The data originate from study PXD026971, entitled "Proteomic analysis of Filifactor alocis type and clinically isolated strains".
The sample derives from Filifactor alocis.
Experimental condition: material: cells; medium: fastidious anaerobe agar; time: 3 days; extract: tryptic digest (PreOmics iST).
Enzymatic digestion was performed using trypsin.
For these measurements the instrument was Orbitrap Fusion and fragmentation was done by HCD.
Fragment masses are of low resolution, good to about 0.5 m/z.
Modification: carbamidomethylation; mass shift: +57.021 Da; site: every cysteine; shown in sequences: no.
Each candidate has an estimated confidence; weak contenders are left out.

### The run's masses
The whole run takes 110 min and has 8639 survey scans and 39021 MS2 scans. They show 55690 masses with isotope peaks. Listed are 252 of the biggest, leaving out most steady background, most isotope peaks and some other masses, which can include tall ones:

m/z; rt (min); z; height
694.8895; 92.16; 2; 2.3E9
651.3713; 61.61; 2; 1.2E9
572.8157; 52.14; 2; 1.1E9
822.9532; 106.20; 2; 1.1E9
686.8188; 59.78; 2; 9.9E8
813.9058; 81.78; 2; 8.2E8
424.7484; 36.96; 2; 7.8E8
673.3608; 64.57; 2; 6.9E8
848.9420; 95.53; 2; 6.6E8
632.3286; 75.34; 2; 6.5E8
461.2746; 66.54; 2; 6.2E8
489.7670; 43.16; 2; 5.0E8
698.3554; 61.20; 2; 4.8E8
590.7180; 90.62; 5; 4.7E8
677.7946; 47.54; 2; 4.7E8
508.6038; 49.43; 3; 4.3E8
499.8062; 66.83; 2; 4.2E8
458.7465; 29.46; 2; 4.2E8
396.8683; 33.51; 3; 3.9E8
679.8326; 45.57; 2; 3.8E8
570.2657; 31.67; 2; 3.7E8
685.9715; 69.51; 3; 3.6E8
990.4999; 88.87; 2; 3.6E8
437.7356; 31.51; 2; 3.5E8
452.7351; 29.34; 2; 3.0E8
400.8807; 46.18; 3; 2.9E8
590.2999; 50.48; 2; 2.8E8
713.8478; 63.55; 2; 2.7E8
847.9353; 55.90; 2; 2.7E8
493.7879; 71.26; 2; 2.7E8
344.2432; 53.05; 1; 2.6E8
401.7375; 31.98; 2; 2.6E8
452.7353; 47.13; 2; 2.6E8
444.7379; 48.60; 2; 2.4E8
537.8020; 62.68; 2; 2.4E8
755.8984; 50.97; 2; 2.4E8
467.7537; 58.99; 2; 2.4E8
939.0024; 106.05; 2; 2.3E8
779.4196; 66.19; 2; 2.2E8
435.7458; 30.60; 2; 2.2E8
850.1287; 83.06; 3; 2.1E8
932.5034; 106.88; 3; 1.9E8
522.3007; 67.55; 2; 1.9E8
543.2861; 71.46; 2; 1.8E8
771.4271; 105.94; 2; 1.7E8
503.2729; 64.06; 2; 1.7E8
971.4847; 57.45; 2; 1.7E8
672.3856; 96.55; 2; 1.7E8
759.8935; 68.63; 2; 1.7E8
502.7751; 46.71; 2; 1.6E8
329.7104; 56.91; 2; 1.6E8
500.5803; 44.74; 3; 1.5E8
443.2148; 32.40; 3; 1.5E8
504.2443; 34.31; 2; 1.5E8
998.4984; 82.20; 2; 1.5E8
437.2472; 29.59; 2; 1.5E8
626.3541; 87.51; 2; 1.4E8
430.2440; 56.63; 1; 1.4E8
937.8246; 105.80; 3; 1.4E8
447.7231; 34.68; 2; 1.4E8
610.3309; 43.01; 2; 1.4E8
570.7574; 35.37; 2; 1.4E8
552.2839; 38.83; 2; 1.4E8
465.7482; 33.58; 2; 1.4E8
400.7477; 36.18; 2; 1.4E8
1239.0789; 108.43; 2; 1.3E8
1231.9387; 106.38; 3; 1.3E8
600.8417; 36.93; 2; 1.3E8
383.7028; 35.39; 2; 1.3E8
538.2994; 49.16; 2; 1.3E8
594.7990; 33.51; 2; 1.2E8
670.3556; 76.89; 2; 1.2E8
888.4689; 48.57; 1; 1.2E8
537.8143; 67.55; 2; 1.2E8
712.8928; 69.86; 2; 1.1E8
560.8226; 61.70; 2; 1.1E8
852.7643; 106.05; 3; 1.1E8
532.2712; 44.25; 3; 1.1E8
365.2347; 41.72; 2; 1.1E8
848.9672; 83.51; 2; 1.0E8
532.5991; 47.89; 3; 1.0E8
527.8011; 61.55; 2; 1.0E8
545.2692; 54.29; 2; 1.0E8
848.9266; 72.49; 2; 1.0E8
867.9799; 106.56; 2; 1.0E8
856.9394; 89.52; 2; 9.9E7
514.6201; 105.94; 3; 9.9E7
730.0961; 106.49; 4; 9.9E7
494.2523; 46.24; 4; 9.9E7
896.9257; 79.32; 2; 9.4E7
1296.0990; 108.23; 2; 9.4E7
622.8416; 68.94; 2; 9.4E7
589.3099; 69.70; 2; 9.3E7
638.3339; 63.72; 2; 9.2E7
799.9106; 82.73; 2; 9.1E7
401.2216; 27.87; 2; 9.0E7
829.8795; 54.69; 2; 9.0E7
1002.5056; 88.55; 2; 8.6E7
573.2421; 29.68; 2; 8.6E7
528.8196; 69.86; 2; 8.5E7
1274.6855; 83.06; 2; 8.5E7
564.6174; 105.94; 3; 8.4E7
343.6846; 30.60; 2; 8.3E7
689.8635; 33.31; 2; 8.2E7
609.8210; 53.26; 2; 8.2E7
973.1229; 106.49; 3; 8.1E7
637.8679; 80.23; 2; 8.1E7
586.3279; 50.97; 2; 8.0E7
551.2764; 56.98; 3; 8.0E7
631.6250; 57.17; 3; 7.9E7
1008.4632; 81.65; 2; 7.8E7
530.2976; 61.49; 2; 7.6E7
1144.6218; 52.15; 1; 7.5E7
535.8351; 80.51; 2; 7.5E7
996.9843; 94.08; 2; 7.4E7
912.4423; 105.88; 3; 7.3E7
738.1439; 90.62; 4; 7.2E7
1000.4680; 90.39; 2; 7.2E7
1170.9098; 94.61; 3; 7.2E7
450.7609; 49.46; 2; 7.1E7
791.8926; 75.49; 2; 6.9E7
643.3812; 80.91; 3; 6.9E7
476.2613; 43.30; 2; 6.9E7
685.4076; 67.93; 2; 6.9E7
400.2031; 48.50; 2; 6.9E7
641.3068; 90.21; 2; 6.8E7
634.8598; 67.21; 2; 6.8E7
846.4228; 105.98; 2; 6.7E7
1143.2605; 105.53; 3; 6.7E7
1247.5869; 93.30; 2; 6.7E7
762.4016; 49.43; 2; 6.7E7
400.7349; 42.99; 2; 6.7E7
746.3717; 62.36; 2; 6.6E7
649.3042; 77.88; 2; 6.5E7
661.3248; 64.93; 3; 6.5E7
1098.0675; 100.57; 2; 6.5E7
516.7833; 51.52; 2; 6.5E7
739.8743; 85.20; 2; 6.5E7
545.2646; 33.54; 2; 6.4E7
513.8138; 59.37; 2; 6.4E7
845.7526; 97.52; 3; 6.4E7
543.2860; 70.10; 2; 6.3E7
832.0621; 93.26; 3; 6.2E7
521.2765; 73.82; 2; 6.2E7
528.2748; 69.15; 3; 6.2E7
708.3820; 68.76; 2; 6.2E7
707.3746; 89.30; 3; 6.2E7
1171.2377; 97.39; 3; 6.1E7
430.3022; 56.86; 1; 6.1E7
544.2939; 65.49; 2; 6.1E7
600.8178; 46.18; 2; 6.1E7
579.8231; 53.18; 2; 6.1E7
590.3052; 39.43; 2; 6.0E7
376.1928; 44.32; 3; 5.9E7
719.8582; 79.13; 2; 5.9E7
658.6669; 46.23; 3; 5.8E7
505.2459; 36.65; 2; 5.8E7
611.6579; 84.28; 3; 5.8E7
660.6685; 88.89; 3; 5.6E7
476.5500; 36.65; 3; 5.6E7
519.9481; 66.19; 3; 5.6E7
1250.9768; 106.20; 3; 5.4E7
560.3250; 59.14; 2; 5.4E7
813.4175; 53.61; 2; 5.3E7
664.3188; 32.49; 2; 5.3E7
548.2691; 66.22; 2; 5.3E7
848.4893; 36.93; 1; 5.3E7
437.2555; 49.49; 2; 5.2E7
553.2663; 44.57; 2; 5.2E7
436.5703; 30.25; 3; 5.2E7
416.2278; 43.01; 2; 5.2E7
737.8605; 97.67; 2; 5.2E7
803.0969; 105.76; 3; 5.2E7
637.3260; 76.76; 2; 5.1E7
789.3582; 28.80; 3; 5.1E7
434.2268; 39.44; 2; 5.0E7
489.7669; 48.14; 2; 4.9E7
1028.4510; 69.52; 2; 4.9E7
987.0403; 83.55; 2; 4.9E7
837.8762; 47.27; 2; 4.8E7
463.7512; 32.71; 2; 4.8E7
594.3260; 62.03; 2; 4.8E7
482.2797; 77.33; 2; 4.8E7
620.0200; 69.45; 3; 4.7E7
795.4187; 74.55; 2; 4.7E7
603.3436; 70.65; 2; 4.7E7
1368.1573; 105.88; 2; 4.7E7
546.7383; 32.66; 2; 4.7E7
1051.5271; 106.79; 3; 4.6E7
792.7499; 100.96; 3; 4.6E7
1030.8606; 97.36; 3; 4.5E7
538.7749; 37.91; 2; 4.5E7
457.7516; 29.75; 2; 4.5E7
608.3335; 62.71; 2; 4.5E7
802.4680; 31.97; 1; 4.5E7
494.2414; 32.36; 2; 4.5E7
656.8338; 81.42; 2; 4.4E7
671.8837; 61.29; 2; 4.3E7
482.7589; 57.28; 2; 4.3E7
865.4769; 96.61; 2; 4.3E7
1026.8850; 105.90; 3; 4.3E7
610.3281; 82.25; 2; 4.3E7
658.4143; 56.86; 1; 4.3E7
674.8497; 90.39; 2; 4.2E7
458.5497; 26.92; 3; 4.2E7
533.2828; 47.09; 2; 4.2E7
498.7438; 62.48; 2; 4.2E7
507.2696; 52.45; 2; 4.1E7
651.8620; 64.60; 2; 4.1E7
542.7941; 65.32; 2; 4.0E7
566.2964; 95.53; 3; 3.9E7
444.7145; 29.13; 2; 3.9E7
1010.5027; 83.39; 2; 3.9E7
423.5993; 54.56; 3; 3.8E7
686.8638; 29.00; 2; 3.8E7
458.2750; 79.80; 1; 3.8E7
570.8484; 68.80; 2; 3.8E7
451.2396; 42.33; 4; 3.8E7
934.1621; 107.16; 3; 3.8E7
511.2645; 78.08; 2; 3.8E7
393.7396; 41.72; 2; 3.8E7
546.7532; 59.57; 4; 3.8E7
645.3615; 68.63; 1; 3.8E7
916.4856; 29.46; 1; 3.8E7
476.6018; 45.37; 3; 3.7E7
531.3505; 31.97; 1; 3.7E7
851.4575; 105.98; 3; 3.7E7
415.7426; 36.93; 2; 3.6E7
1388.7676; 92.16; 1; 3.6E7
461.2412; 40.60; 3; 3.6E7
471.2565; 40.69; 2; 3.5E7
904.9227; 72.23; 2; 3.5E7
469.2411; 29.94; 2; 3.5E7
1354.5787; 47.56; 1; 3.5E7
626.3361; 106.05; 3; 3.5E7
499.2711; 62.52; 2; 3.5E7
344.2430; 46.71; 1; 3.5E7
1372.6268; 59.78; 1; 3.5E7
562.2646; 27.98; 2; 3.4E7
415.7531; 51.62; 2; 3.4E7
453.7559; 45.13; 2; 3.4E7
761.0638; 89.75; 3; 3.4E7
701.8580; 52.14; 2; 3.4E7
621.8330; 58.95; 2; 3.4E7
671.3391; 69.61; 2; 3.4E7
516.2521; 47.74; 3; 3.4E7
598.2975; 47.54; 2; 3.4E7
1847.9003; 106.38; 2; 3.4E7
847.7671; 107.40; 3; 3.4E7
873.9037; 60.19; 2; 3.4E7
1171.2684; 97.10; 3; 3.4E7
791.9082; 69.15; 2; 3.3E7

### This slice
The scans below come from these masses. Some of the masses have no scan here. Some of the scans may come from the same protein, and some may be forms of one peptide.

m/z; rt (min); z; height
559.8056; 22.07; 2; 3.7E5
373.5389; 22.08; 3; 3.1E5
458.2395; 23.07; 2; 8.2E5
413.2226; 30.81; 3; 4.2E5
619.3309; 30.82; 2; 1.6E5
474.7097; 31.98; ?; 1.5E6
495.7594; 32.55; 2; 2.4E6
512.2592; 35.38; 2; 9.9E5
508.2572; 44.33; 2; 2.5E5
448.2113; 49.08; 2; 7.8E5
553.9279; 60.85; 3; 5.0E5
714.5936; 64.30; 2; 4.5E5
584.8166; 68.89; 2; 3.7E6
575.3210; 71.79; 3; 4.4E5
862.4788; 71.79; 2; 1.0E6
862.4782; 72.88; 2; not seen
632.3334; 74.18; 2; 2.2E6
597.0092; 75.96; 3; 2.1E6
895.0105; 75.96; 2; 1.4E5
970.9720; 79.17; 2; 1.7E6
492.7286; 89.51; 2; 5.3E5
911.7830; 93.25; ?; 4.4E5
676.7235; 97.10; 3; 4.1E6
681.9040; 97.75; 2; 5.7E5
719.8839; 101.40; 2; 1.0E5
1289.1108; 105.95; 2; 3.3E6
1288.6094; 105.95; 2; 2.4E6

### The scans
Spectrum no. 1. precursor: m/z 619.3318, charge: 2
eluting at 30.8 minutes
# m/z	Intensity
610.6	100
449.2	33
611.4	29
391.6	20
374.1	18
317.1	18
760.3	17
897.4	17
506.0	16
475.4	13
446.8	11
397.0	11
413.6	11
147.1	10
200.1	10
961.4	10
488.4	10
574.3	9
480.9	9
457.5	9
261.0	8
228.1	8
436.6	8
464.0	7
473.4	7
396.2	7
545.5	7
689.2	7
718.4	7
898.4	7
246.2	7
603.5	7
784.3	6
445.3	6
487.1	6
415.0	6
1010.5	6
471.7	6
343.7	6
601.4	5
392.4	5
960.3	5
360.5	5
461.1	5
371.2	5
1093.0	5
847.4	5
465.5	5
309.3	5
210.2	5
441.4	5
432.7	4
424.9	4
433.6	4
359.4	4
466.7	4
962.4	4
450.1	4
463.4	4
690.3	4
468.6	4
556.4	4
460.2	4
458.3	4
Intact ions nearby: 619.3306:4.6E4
What each peak is: y1+ +K at 147.1 | y3+ +NI at 374.1 | y5+ +AE at 574.3 | y6+ +D at 689.2 | y7+ +A at 760.3 | y8+ +H at 897.4 | y8++ at 449.2 | y9+ +L at 1010.5 | y9++ at 506.0 | b2+ +QV at 228.1 | y5-H2O+ at 556.4 | b2-H2O+ at 210.2 | b4-H2O+ at 460.2 | b7-NH3+ at 718.4 | b8-NH3+ at 847.4 | b9-NH3+ at 961.4 | a2+ at 200.1 | p-H2O++ at 610.6 | y6+ isotope at 690.3 | y8+ isotope at 898.4 | b9-NH3+ isotope at 962.4
Proposed sequence: QVLHADAENIK (confidence 95%)

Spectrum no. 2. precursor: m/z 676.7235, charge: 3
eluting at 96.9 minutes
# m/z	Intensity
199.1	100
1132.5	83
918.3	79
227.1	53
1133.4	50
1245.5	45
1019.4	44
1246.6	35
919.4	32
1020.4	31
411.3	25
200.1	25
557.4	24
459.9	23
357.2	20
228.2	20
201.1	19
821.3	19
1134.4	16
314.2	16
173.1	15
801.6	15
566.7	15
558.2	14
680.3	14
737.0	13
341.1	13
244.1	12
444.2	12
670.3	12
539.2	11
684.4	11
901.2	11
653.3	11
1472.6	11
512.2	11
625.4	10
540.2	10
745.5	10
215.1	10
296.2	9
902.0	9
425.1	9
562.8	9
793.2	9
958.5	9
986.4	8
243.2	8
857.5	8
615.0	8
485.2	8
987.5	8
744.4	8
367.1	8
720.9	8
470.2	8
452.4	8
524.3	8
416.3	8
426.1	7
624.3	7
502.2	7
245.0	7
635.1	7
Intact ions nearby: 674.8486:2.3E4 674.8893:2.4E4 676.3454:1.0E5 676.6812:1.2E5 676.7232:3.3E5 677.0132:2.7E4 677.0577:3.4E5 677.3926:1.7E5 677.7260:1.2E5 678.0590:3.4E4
What each peak is: y6+ at 684.4 | y7+ +H at 821.3 | y7++ at 411.3 | y8+ +P at 918.3 | y8++ at 459.9 | y9+ +T at 1019.4 | y10+ +I at 1132.5 | y10++ at 566.7 | y11+ +I at 1245.5 | y12++ +L at 680.3 | y13+ +N at 1472.6 | y13++ at 737.0 | y14++ +E at 801.6 | y16++ +SL at 902.0 | y17++ +L at 958.5 | b2+ +LL at 227.1 | b3+ +S at 314.2 | b6+ +LEN at 670.3 | b14++ at 744.4 | b6-NH3+ at 653.3 | a2+ at 199.1 | y8+ isotope at 919.4 | y9+ isotope at 1020.4 | y10+ isotope at 1133.4 | y11+ isotope at 1246.6
Proposed sequence: LLSLENLIITPHAAFFTK (confidence 99%)

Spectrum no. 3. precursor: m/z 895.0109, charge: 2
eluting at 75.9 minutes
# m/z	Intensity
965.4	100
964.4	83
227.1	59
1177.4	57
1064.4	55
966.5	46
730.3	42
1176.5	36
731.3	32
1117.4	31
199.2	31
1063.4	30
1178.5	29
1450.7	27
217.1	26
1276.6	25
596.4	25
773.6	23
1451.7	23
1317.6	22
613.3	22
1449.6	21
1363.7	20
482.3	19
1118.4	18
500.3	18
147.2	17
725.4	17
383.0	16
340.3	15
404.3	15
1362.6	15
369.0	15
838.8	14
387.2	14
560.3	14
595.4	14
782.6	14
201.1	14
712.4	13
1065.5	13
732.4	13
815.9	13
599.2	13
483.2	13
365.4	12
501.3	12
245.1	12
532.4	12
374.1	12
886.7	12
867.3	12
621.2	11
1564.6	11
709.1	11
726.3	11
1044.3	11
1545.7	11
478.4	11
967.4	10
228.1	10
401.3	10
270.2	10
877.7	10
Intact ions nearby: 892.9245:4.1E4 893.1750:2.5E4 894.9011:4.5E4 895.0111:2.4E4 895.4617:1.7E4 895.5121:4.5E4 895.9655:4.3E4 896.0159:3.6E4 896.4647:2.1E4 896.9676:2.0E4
What each peak is: y1+ +K at 147.2 | y6+ at 730.3 | y7+ +H at 867.3 | y8+ +P at 964.4 | y9+ +V at 1063.4 | y9++ at 532.4 | y10+ +I at 1176.5 | y12+ +SV at 1362.6 | y13+ +S at 1449.6 | y13++ at 725.4 | b2+ +IL at 227.1 | b3+ +L at 340.3 | b6+ +SSV at 613.3 | y3-H2O+ at 387.2 | y14-NH3+ at 1545.7 | b6-H2O+ at 595.4 | a2+ at 199.2
Proposed sequence: ILLSSVIVPHPDIEEK (confidence 99%)

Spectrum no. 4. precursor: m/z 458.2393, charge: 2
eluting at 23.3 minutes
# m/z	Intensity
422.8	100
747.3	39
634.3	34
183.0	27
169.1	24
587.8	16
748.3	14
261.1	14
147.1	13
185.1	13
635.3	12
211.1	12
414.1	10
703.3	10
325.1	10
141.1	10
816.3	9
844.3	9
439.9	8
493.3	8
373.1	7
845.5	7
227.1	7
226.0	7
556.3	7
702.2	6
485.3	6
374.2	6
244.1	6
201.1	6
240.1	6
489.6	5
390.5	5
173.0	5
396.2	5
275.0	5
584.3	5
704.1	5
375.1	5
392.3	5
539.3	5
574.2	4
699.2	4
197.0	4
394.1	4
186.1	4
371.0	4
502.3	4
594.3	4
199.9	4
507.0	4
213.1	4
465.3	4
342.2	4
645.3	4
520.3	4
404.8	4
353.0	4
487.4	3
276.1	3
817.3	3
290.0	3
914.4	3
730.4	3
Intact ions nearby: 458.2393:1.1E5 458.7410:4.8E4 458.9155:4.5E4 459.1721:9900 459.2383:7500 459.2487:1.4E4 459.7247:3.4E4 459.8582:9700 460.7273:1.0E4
What each peak is: y1+ +K at 147.1 | y2+ +N at 261.1 | y4+ +CV at 520.3 | y5+ +N at 634.3 | y6+ +L at 747.3 | y7+ +P at 844.3 | y7++ at 422.8 | b2+ +AP at 169.1 | b4+ +LN at 396.2 | b5+ +C at 556.3 | y2-NH3+ at 244.1 | y3-H2O+ at 342.2 | y6-NH3+ at 730.4 | b5-NH3+ at 539.3 | a2+ at 141.1 | y5+ isotope at 635.3 | y6+ isotope at 748.3
Proposed sequence: APLNCVNK (confidence 99%)

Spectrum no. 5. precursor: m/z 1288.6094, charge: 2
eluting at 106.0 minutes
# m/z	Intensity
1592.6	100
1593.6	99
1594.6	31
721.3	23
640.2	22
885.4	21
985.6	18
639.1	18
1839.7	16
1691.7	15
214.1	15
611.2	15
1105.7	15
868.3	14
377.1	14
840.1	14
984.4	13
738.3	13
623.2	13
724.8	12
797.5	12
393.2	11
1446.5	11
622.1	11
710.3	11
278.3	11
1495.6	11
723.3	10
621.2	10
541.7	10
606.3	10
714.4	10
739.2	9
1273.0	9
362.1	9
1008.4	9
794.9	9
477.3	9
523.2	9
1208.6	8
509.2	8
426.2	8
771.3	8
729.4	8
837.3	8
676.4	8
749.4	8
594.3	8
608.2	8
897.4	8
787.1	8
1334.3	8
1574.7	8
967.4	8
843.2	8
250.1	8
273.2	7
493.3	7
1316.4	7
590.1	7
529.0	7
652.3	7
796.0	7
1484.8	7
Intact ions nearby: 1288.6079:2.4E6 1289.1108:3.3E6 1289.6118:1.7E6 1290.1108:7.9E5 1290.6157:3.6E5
What each peak is: y8+ at 1008.4 | y12+ at 1495.6 | y13+ +P at 1592.6 | y14+ +V at 1691.7 | b2+ +VN at 214.1 | b3+ +Y at 377.1 | b5+ +DF at 639.1 | b6+ +V at 738.3 | b7+ +F at 885.4 | b8+ +V at 984.4 | y13-H2O+ at 1574.7 | y14-H2O++ at 837.3 | b5-H2O+ at 621.2 | b5-NH3+ at 622.1 | b6-NH3+ at 721.3 | b7-NH3+ at 868.3 | b8-NH3+ at 967.4 | a5+ at 611.2 | a6+ at 710.3 | y13+ isotope at 1593.6
Proposed sequence: VNYDFVFVPNEDEETFLEEIK (confidence 90%)

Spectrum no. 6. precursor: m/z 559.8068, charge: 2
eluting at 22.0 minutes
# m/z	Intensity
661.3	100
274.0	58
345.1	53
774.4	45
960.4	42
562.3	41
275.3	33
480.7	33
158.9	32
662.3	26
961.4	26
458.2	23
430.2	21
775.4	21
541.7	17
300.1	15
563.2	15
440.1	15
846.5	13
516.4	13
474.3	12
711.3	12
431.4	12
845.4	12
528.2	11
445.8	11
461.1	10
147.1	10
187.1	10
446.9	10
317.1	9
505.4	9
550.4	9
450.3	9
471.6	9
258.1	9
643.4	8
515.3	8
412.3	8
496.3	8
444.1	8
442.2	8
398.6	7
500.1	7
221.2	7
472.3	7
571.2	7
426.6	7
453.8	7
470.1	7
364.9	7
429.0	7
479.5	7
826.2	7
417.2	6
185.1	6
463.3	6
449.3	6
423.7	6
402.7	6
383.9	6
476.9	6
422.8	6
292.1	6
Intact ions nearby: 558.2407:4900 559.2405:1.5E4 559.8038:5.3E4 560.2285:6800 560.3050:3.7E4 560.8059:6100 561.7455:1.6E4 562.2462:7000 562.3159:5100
What each peak is: y1+ +K at 147.1 | y2+ +K at 275.3 | y4+ +AD at 461.1 | y5+ +T at 562.3 | y6+ +V at 661.3 | y7+ +I at 774.4 | y8+ +A at 845.4 | y9+ +D at 960.4 | y9++ at 480.7 | y10++ +A at 516.4 | b2+ +SA at 158.9 | b3+ +D at 274.0 | b4+ +A at 345.1 | b5+ +I at 458.2 | y2-NH3+ at 258.1 | y6-H2O+ at 643.4 | b5-H2O+ at 440.1 | b8-H2O+ at 711.3 | a4+ at 317.1 | a5+ at 430.2 | y5+ isotope at 563.2 | y6+ isotope at 662.3 | y7+ isotope at 775.4 | y9+ isotope at 961.4
Proposed sequence: SADAIVTADKK (confidence 99%)

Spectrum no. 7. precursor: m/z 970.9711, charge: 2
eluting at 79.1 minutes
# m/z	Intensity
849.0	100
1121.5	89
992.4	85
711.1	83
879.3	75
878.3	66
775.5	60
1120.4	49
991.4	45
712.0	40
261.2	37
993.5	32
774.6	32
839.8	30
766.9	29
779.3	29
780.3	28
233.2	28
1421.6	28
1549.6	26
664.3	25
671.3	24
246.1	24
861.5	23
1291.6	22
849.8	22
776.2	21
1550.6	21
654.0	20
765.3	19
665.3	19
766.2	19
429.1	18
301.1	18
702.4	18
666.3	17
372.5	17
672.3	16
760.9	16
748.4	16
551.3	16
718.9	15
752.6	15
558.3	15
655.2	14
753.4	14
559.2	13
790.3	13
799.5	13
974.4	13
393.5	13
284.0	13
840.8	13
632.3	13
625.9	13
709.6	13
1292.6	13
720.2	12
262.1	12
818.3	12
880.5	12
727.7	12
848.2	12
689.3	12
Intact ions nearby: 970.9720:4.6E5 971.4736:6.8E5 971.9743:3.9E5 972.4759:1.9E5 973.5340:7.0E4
What each peak is: no ion series assigned
Proposed sequence: no confident match

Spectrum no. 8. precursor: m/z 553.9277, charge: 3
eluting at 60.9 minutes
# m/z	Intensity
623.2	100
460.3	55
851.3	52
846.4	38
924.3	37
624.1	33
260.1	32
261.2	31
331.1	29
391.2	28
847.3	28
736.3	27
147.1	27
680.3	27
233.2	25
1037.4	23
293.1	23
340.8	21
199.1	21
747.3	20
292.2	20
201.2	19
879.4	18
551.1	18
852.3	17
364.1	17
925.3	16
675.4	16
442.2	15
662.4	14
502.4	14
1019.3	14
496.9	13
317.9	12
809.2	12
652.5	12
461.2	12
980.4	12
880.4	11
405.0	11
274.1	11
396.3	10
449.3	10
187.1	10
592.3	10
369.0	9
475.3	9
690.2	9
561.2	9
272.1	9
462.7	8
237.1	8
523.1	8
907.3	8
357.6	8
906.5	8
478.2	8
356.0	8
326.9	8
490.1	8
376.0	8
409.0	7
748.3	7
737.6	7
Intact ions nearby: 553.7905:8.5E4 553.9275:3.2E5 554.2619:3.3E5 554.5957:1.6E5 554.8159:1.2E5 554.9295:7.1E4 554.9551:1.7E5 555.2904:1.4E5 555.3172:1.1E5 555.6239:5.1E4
What each peak is: y1+ +K at 147.1 | y2+ +L at 260.1 | y3+ +A at 331.1 | y4+ +E at 460.3 | y5+ +Y at 623.2 | y6+ +L at 736.3 | y7+ +D at 851.3 | y8+ +E at 980.4 | b3+ +GPH at 292.2 | b4+ +V at 391.2 | b5+ +C at 551.1 | b6+ +E at 680.3 | b6++ at 340.8 | b7+ +E at 809.2 | b7++ at 405.0 | b8+ +D at 924.3 | b8++ at 462.7 | b9+ +L at 1037.4 | y4-H2O+ at 442.2 | b3-H2O+ at 274.1 | b7-H2O++ at 396.3 | y4+ isotope at 461.2 | y5+ isotope at 624.1 | y7+ isotope at 852.3 | b8+ isotope at 925.3
Proposed sequence: GPHVCEEDLYEALK (confidence 99%)

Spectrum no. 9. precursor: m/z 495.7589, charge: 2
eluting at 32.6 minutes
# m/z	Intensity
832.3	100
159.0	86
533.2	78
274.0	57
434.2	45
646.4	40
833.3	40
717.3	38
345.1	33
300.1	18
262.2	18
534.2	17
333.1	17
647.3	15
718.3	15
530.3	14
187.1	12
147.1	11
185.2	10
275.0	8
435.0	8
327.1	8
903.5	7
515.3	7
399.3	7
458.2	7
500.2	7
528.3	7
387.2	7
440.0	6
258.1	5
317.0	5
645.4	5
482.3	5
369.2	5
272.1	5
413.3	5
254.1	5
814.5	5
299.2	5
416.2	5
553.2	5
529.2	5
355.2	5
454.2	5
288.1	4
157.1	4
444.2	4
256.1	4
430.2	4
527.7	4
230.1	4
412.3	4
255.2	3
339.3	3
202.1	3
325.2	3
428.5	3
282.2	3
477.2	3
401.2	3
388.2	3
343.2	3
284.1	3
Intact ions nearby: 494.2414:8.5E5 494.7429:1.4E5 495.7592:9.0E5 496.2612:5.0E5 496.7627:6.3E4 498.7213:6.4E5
Against scan 6, the neutral mass is about 128.10 Da lighter. The peaks in common include that scan's b2+, b3+, b4+, b5+ and y1+. Moved by the same mass: scan 6's y4+ to 333.1 (y3+ here), y5+ to 434.2 (y4+ here), y6+ to 533.2 (y5+ here), y7+ to 646.4 (y6+ here), y8+ to 717.3 (y7+ here).
What each peak is: y1+ +K at 147.1 | y2+ +D at 262.2 | y3+ +A at 333.1 | y4+ +T at 434.2 | y5+ +V at 533.2 | y6+ +I at 646.4 | y7+ +A at 717.3 | y8+ +D at 832.3 | b2+ +SA at 159.0 | b3+ +D at 274.0 | b4+ +A at 345.1 | b5+ +I at 458.2 | y4-H2O+ at 416.2 | y5-H2O+ at 515.3 | y8-H2O+ at 814.5 | b3-H2O+ at 256.1 | b4-H2O+ at 327.1 | a4+ at 317.0 | a5+ at 430.2 | y4+ isotope at 435.0 | y5+ isotope at 534.2 | y6+ isotope at 647.3 | y7+ isotope at 718.3 | y8+ isotope at 833.3
Proposed sequence: SADAIVTADK (confidence 99%)

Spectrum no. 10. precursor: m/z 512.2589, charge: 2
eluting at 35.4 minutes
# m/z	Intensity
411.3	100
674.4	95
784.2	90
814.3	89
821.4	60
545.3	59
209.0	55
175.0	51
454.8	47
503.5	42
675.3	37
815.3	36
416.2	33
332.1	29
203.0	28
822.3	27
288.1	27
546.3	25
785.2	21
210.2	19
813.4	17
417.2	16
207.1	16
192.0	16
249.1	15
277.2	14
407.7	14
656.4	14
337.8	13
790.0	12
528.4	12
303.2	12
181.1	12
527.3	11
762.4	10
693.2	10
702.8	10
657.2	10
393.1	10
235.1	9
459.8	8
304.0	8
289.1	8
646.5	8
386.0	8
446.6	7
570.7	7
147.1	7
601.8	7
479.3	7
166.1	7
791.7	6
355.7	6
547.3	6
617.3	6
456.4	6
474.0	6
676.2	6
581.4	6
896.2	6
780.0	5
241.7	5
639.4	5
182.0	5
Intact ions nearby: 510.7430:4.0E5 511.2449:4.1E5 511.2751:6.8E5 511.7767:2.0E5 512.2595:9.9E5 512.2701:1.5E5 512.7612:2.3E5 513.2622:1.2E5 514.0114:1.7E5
What each peak is: y1+ +K at 147.1 | y2+ +R at 303.2 | y3+ +L at 416.2 | y4+ +E at 545.3 | y5+ +E at 674.4 | y5++ at 337.8 | y6+ +F at 821.4 | y6++ at 411.3 | y7++ +S at 454.8 | b2+ +DS at 203.0 | y4-H2O+ at 527.3 | b3-H2O+ at 332.1 | a2+ at 175.0 | a6+ at 693.2 | p-H2O++ at 503.5 | y4+ isotope at 546.3 | y5+ isotope at 675.3 | y6+ isotope at 822.3
Proposed sequence: DSFEELRK (confidence 99%)

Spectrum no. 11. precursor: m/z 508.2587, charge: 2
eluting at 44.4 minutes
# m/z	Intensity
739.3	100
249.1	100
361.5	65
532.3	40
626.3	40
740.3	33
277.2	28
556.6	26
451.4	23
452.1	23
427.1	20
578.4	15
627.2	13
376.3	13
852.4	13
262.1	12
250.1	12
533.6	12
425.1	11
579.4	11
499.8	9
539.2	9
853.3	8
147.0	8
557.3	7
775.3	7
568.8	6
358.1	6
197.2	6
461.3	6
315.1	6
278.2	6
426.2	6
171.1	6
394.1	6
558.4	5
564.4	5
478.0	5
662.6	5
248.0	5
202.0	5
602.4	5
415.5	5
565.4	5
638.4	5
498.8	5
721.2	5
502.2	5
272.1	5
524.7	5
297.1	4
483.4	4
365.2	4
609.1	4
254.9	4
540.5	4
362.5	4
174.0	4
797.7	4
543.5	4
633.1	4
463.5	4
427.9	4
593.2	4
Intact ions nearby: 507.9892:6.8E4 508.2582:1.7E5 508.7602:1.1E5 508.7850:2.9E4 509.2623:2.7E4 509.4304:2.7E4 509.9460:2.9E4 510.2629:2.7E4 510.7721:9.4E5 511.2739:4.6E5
What each peak is: y1+ +K at 147.0 | y2+ +D at 262.1 | y3+ +Y at 425.1 | y4+ +N at 539.2 | y5+ +S at 626.3 | y6+ +I at 739.3 | b2+ +YI at 277.2 | a2+ at 249.1 | y7+ or b7-NH3+ at 852.4 | y5+ isotope at 627.2 | y6+ isotope at 740.3
Proposed sequence: YIISNYDK (confidence 99%)

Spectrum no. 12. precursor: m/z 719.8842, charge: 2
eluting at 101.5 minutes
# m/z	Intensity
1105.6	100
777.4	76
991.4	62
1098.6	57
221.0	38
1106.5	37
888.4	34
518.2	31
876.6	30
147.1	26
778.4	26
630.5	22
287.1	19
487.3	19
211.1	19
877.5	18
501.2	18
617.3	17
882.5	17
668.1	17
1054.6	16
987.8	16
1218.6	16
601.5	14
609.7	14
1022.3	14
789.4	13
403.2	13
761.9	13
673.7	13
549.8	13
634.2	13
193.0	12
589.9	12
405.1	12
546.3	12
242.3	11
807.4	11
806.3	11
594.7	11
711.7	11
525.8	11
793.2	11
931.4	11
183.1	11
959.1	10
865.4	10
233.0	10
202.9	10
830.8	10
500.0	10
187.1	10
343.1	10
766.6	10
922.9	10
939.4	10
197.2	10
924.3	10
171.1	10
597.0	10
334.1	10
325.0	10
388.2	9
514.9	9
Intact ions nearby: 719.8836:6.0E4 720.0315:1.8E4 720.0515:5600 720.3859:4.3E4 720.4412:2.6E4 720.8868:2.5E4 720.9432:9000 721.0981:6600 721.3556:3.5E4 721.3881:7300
What each peak is: y1+ +K at 147.1 | y4+ +QIL at 501.2 | y5+ +E at 630.5 | y6+ +F at 777.4 | y7+ +V at 876.6 | y8+ +D at 991.4 | y9+ +N at 1105.6 | y10+ +I at 1218.6 | b2+ +YG at 221.0 | b3+ +I at 334.1 | b5-NH3+ at 546.3 | a2+ at 193.0 | y6+ isotope at 778.4 | y7+ isotope at 877.5 | y9+ isotope at 1106.5
Proposed sequence: YGINDVFEQILK (confidence 99%)

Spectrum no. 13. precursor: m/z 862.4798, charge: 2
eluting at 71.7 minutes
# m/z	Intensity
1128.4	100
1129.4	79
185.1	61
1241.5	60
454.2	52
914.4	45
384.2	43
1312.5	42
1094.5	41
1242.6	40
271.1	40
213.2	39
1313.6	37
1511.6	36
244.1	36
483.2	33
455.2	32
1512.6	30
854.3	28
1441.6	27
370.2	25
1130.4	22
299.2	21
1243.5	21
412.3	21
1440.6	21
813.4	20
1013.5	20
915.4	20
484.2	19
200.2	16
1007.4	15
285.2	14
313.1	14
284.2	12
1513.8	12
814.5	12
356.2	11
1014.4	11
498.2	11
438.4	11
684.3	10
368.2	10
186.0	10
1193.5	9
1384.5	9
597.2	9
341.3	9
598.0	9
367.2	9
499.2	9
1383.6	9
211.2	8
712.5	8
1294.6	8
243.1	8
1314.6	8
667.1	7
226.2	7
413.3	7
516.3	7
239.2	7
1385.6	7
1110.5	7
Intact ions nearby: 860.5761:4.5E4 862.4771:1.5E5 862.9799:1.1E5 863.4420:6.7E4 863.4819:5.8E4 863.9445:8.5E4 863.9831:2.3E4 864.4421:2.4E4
What each peak is: y2+ +PK at 244.1 | y4+ +PL at 454.2 | y6+ +TE at 684.3 | y7+ +E at 813.4 | y8+ +T at 914.4 | y9+ +V at 1013.5 | y10+ +D at 1128.4 | y11+ +I at 1241.5 | y12+ +A at 1312.5 | y13+ +A at 1383.6 | y14+ +G at 1440.6 | y15+ +A at 1511.6 | b2+ +VI at 213.2 | b3+ +A at 284.2 | b4+ +G at 341.3 | b5+ +A at 412.3 | b6+ +A at 483.2 | y2-H2O+ at 226.2 | y9-H2O++ at 498.2 | y10-H2O+ at 1110.5 | y12-H2O+ at 1294.6 | a2+ at 185.1 | a4+ at 313.1 | a5+ at 384.2 | b5+ isotope at 413.3 | y7+ isotope at 814.5 | y8+ isotope at 915.4 | y9+ isotope at 1014.4 | y10+ isotope at 1129.4 | y11+ isotope at 1242.6 | y12+ isotope at 1313.6 | y15+ isotope at 1512.6
Proposed sequence: VIAGAAIDVTETEPLPK (confidence 99%)

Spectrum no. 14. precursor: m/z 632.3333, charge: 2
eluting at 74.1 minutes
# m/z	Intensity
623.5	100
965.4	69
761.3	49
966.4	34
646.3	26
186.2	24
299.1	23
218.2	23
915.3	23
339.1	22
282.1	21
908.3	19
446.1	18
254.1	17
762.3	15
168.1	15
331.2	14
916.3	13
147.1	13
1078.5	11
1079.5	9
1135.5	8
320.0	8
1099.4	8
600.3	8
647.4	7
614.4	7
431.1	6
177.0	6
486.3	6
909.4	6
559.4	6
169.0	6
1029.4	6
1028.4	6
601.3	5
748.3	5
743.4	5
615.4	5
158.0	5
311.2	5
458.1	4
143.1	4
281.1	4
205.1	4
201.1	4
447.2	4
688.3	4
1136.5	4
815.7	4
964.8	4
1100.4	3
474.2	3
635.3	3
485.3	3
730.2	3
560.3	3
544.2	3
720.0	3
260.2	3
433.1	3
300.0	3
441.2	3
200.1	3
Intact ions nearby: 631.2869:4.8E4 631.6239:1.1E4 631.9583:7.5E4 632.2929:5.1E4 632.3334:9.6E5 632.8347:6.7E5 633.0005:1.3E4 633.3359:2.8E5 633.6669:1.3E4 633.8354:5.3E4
What each peak is: y1+ +K at 147.1 | y2+ +A at 218.2 | y3+ +I at 331.2 | y4+ +D at 446.1 | y6+ +SI at 646.3 | y7+ +D at 761.3 | y8+ +F at 908.3 | y9+ +G at 965.4 | y10+ +I at 1078.5 | y11+ +G at 1135.5 | b2+ +QG at 186.2 | b3+ +I at 299.1 | y2-H2O+ at 200.1 | y2-NH3+ at 201.1 | y7-H2O+ at 743.4 | b2-H2O+ at 168.1 | b3-H2O+ at 281.1 | b3-NH3+ at 282.1 | b4-NH3+ at 339.1 | b5-NH3+ at 486.3 | b6-H2O+ at 600.3 | b7-NH3+ at 688.3 | b9-H2O+ at 915.3 | b10-H2O+ at 1028.4 | b10-NH3+ at 1029.4 | b11-H2O+ at 1099.4 | a2+ at 158.0 | p-H2O++ at 623.5 | y4+ isotope at 447.2 | y6+ isotope at 647.4 | y7+ isotope at 762.3 | y8+ isotope at 909.4 | y9+ isotope at 966.4 | y10+ isotope at 1079.5 | y11+ isotope at 1136.5
Proposed sequence: QGIGFDSIDIAK (confidence 99%)

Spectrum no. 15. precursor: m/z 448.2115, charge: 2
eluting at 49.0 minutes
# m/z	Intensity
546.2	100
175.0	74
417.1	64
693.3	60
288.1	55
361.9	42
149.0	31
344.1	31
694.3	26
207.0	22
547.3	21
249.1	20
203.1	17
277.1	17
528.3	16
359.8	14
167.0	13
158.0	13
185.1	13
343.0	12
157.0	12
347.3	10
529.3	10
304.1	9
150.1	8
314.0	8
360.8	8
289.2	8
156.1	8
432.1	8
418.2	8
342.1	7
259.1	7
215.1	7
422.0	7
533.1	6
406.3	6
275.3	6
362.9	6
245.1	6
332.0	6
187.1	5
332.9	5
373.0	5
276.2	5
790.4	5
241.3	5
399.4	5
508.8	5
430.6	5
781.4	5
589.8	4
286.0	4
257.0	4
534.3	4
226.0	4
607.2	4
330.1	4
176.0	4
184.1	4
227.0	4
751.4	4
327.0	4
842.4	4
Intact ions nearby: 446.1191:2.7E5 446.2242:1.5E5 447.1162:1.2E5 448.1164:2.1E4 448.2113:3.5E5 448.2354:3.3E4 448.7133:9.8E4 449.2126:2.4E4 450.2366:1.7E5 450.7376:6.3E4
Against scan 10, the neutral mass is about 128.09 Da lighter. Recurring here: scan 10's b2+. Moved by the same mass, divided by the ion's charge: scan 10's y3+ to 288.1 (y2+ here), y4+ to 417.1 (y3+ here), y5+ to 546.2 (y4+ here), y6+ to 693.3 (y5+ here), y6++ to 347.3 (y5++ here).
What each peak is: y2+ +LR at 288.1 | y3+ +E at 417.1 | y4+ +E at 546.2 | y5+ +F at 693.3 | y5++ at 347.3 | b2+ +DS at 203.1 | y1-H2O+ at 157.0 | y1-NH3+ at 158.0 | b2-H2O+ at 185.1 | b3-H2O+ at 332.0 | a2+ or y1+ at 175.0 | y3+ isotope at 418.2 | y4+ isotope at 547.3 | y5+ isotope at 694.3
Proposed sequence: DSFEELR (confidence 99%)

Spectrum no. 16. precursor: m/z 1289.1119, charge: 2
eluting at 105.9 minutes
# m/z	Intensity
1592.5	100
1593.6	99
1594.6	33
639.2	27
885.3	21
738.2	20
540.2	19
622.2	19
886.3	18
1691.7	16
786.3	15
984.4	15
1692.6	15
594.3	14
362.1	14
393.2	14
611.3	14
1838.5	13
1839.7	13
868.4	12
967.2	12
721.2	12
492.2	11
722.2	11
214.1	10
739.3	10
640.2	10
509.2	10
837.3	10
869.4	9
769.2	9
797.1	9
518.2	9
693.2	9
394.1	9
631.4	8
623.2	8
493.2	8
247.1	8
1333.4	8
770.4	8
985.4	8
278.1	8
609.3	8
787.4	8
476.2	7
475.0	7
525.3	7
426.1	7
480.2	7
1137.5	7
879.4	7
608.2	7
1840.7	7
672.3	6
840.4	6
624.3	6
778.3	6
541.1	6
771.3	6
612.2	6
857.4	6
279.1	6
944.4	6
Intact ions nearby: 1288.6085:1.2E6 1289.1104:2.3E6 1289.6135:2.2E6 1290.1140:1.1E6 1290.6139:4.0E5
What each peak is: y4+ at 518.2 | y5+ +L at 631.4 | y6+ +F at 778.3 | y7+ +T at 879.4 | y9+ +EE at 1137.5 | y13+ at 1592.5 | y13++ at 797.1 | y14+ +V at 1691.7 | b2+ +VN at 214.1 | b4+ +YD at 492.2 | b5+ +F at 639.2 | b6+ +V at 738.2 | b7+ +F at 885.3 | b8+ +V at 984.4 | y14-H2O++ at 837.3 | b4-NH3+ at 475.0 | b5-NH3+ at 622.2 | b6-NH3+ at 721.2 | b7-NH3+ at 868.4 | b8-NH3+ at 967.2 | a5+ at 611.3 | a7+ at 857.4 | b5-NH3+ isotope at 623.2 | b5+ isotope at 640.2 | b6+ isotope at 739.3 | b8+ isotope at 985.4 | y13+ isotope at 1593.6 | y14+ isotope at 1692.6
Proposed sequence: VNYDFVFVPNEDEETFLEEIK via the M+1 peak (confidence 98%)

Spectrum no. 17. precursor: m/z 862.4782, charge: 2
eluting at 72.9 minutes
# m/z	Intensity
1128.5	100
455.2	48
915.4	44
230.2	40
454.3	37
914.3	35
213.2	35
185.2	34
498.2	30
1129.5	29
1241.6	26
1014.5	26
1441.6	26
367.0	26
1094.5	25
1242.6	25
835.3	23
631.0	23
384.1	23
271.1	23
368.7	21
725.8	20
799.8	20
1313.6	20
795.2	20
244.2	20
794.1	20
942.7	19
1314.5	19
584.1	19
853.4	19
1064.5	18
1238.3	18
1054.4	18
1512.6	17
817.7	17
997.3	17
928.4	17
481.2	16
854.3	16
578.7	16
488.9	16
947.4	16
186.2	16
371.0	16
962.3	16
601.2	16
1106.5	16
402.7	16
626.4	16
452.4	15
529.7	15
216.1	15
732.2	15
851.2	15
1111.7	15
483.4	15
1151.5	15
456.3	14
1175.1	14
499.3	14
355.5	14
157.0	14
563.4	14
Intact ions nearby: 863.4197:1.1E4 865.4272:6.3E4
Same precursor as scan 13. Shared peaks include scan 13's b2+, y2+, y4+, y8+, y10+ and y11+.
What each peak is: y2+ +PK at 244.2 | y4+ +PL at 454.3 | y8+ at 914.3 | y10+ +DV at 1128.5 | y11+ +I at 1241.6 | b2+ +VI at 213.2 | y9-H2O++ at 498.2 | a2+ at 185.2 | a5+ at 384.1 | a6+ at 455.2 | p-H2O++ at 853.4 | y10+ isotope at 1129.5 | y11+ isotope at 1242.6
Proposed sequence: VIAGAAIDVTETEPLPK (confidence 90%)

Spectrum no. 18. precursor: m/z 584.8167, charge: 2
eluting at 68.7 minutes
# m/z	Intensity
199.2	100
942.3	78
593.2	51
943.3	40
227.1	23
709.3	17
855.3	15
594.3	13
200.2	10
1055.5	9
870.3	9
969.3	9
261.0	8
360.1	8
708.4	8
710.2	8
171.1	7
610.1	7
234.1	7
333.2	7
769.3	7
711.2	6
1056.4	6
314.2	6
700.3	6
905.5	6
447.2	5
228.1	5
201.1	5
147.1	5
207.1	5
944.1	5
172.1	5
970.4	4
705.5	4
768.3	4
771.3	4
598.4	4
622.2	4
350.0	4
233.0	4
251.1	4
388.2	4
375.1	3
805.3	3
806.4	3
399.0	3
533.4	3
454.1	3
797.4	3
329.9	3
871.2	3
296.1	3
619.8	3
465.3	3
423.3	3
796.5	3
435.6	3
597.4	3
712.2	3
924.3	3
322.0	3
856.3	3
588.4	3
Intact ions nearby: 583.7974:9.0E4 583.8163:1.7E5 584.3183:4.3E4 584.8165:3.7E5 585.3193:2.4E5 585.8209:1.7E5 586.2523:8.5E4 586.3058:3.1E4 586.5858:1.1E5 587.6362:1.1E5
What each peak is: y1+ +K at 147.1 | y2+ +S at 234.1 | y3+ +V at 333.2 | y5+ +PY at 593.2 | y6+ +D at 708.4 | y7+ +F at 855.3 | y8+ +S at 942.3 | y9+ +I at 1055.5 | b2+ +II at 227.1 | b3+ +S at 314.2 | y8-H2O+ at 924.3 | b3-H2O+ at 296.1 | a2+ at 199.2 | y5+ isotope at 594.3 | y7+ isotope at 856.3 | y8+ isotope at 943.3 | y9+ isotope at 1056.4
Proposed sequence: IISFDPYVSK (confidence 99%)

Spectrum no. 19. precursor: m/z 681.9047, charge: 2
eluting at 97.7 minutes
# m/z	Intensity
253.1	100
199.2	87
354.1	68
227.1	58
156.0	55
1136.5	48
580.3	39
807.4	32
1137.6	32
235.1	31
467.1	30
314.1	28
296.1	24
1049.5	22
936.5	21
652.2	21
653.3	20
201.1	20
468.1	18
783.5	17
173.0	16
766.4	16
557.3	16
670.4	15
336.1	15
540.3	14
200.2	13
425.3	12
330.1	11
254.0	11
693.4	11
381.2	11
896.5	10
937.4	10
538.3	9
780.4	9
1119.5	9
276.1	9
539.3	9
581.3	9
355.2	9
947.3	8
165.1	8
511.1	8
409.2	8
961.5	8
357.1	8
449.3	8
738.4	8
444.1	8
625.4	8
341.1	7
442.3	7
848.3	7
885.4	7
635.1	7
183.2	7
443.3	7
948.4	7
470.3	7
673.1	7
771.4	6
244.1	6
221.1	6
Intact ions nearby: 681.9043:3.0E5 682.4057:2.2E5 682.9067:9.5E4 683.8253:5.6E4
Relative to scan 2, the neutral mass is about 665.35 Da lighter. The peaks in common include that scan's b2+, b3+ and b6+. Moved by the same mass: that scan's y7+ to 156.0 (y1+ here), y8+ to 253.1 (y2+ here), y9+ to 354.1 (y3+ here), y10+ to 467.1 (y4+ here), y11+ to 580.3 (y5+ here).
What each peak is: y1+ +H at 156.0 | y2+ +P at 253.1 | y3+ +T at 354.1 | y4+ +I at 467.1 | y5+ +I at 580.3 | y6+ +L at 693.4 | y7+ +N at 807.4 | y8+ +E at 936.5 | y9+ +L at 1049.5 | y10+ +S at 1136.5 | y11++ +L at 625.4 | b2+ +LL at 227.1 | b3+ +S at 314.1 | b6+ +LEN at 670.4 | b7+ +L at 783.5 | b8+ +I at 896.5 | y2-H2O+ at 235.1 | y3-H2O+ at 336.1 | y4-H2O+ at 449.3 | b3-H2O+ at 296.1 | b4-H2O+ at 409.2 | b5-H2O+ at 538.3 | b7-NH3+ at 766.4 | a2+ at 199.2 | y3+ isotope at 355.2 | y5+ isotope at 581.3 | y8+ isotope at 937.4 | y10+ isotope at 1137.6
Proposed sequence: LLSLENLIITPH (confidence 99%)

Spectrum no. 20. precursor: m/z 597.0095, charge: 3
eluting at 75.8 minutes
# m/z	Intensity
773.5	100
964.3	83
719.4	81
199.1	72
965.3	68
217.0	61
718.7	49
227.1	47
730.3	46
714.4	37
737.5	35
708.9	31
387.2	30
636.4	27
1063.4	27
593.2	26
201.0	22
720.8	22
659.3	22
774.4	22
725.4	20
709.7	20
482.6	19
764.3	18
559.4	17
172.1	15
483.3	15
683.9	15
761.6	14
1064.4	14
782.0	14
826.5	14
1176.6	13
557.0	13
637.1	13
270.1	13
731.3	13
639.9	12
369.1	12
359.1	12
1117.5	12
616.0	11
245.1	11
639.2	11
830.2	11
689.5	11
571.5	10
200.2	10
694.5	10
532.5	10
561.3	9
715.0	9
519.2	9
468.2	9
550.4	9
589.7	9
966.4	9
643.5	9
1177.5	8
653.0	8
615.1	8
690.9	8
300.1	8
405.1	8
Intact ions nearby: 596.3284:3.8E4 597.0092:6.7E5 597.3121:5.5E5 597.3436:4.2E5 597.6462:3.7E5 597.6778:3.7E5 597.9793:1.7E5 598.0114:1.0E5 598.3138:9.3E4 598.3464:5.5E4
The same neutral mass as scan 3, at another charge and at about the same time. The peaks in common include that scan's b2+, y6+, y8+, y9+, y9++, y10+ and y13++.
What each peak is: y3+ +EEK at 405.1 | y6+ +PDI at 730.3 | y8+ +PH at 964.3 | y8++ at 482.6 | y9+ +V at 1063.4 | y9++ at 532.5 | y10+ +I at 1176.6 | y13++ +SSV at 725.4 | y14++ +L at 782.0 | y15+++ +L at 559.4 | b2+ +IL at 227.1 | b12++ at 636.4 | b13-H2O++ at 683.9 | a2+ at 199.1 | y6+ isotope at 731.3 | y9+ isotope at 1064.4 | y10+ isotope at 1177.5
Proposed sequence: ILLSSVIVPHPDIEEK (confidence 99%)

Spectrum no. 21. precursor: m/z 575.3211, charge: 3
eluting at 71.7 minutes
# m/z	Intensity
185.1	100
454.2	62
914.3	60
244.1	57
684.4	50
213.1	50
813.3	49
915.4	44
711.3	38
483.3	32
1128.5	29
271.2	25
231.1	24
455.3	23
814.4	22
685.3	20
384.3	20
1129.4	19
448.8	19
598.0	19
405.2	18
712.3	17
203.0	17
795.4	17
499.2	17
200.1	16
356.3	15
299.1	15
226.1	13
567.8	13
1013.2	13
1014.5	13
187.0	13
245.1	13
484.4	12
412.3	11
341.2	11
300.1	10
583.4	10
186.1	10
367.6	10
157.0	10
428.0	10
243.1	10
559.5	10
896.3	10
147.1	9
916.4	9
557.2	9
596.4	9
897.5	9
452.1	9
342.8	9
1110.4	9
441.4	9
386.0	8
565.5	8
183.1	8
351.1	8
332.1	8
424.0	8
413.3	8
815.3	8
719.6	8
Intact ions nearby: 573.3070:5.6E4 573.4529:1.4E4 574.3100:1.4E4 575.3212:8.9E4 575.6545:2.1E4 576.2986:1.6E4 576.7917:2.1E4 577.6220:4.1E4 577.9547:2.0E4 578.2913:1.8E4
Same neutral mass as scan 17, at another charge. Recurring here: scan 17's b2+, y2+, y4+, y8+ and y10+.
What each peak is: y1+ +K at 147.1 | y2+ +P at 244.1 | y4+ +PL at 454.2 | y5+ +E at 583.4 | y6+ +T at 684.4 | y6++ at 342.8 | y7+ +E at 813.3 | y8+ +T at 914.3 | y10+ +DV at 1128.5 | b2+ +VI at 213.1 | b4+ +AG at 341.2 | b5+ +A at 412.3 | b6+ +A at 483.3 | b7+ +I at 596.4 | b8+ +D at 711.3 | b8++ at 356.3 | y2-H2O+ at 226.1 | y7-H2O+ at 795.4 | y8-H2O++ at 448.8 | a2+ at 185.1 | b6+ isotope at 484.4 | y6+ isotope at 685.3 | b8+ isotope at 712.3 | y7+ isotope at 814.4 | y8+ isotope at 915.4 | y10+ isotope at 1129.4
Proposed sequence: VIAGAAIDVTETEPLPK (confidence 99%)

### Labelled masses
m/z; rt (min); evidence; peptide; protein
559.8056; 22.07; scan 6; SADAIVTADKK; pdxB
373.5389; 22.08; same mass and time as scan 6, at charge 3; SADAIVTADKK; pdxB
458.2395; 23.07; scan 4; APLNCVNK; pdxB
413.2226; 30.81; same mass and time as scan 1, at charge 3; QVLHADAENIK; SIS domain protein (D6GPY3)
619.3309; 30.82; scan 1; QVLHADAENIK; SIS domain protein (D6GPY3)
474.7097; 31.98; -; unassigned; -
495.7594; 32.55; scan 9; SADAIVTADK; pdxB
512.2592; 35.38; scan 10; DSFEELRK; pdxB
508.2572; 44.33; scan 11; YIISNYDK; SIS domain protein (D6GPY3)
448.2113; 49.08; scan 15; DSFEELR; pdxB
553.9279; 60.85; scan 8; GPHVCEEDLYEALK; pdxB
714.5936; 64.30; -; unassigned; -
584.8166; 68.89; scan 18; IISFDPYVSK; pdxB
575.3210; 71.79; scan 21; VIAGAAIDVTETEPLPK; pdxB
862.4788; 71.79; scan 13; VIAGAAIDVTETEPLPK; pdxB
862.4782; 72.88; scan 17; VIAGAAIDVTETEPLPK; pdxB
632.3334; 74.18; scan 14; QGIGFDSIDIAK; pdxB
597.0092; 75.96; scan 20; ILLSSVIVPHPDIEEK; pdxB
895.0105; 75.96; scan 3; ILLSSVIVPHPDIEEK; pdxB
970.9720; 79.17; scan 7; unassigned; -
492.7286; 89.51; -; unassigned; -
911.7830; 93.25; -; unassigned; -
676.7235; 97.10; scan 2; LLSLENLIITPHAAFFTK; pdxB
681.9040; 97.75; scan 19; LLSLENLIITPH; pdxB
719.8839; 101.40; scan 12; YGINDVFEQILK; SIS domain protein (D6GPY3)
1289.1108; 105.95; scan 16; VNYDFVFVPNEDEETFLEEIK via the M+1 peak; pdxB
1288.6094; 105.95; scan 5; VNYDFVFVPNEDEETFLEEIK; pdxB

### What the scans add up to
- Scans 1, 11 and 12: 3 peptides of SIS domain protein (HMPREF0389_00757, D6GPY3). These scans cover residues 34-41, 108-118 and 173-184 of its 288 residues.
- Scans 2, 3, 4, 5, 6, 8, 9, 10, 13, 14, 15, 16, 17, 18, 19, 20 and 21: 13 peptides of 4-phosphoerythronate dehydrogenase (pdxB, D6GQH3). These scans cover residues 3-18, 23-54, 72-83, 174-183, 240-253, 256-272, 276-301 and 315-322 of its 322 residues.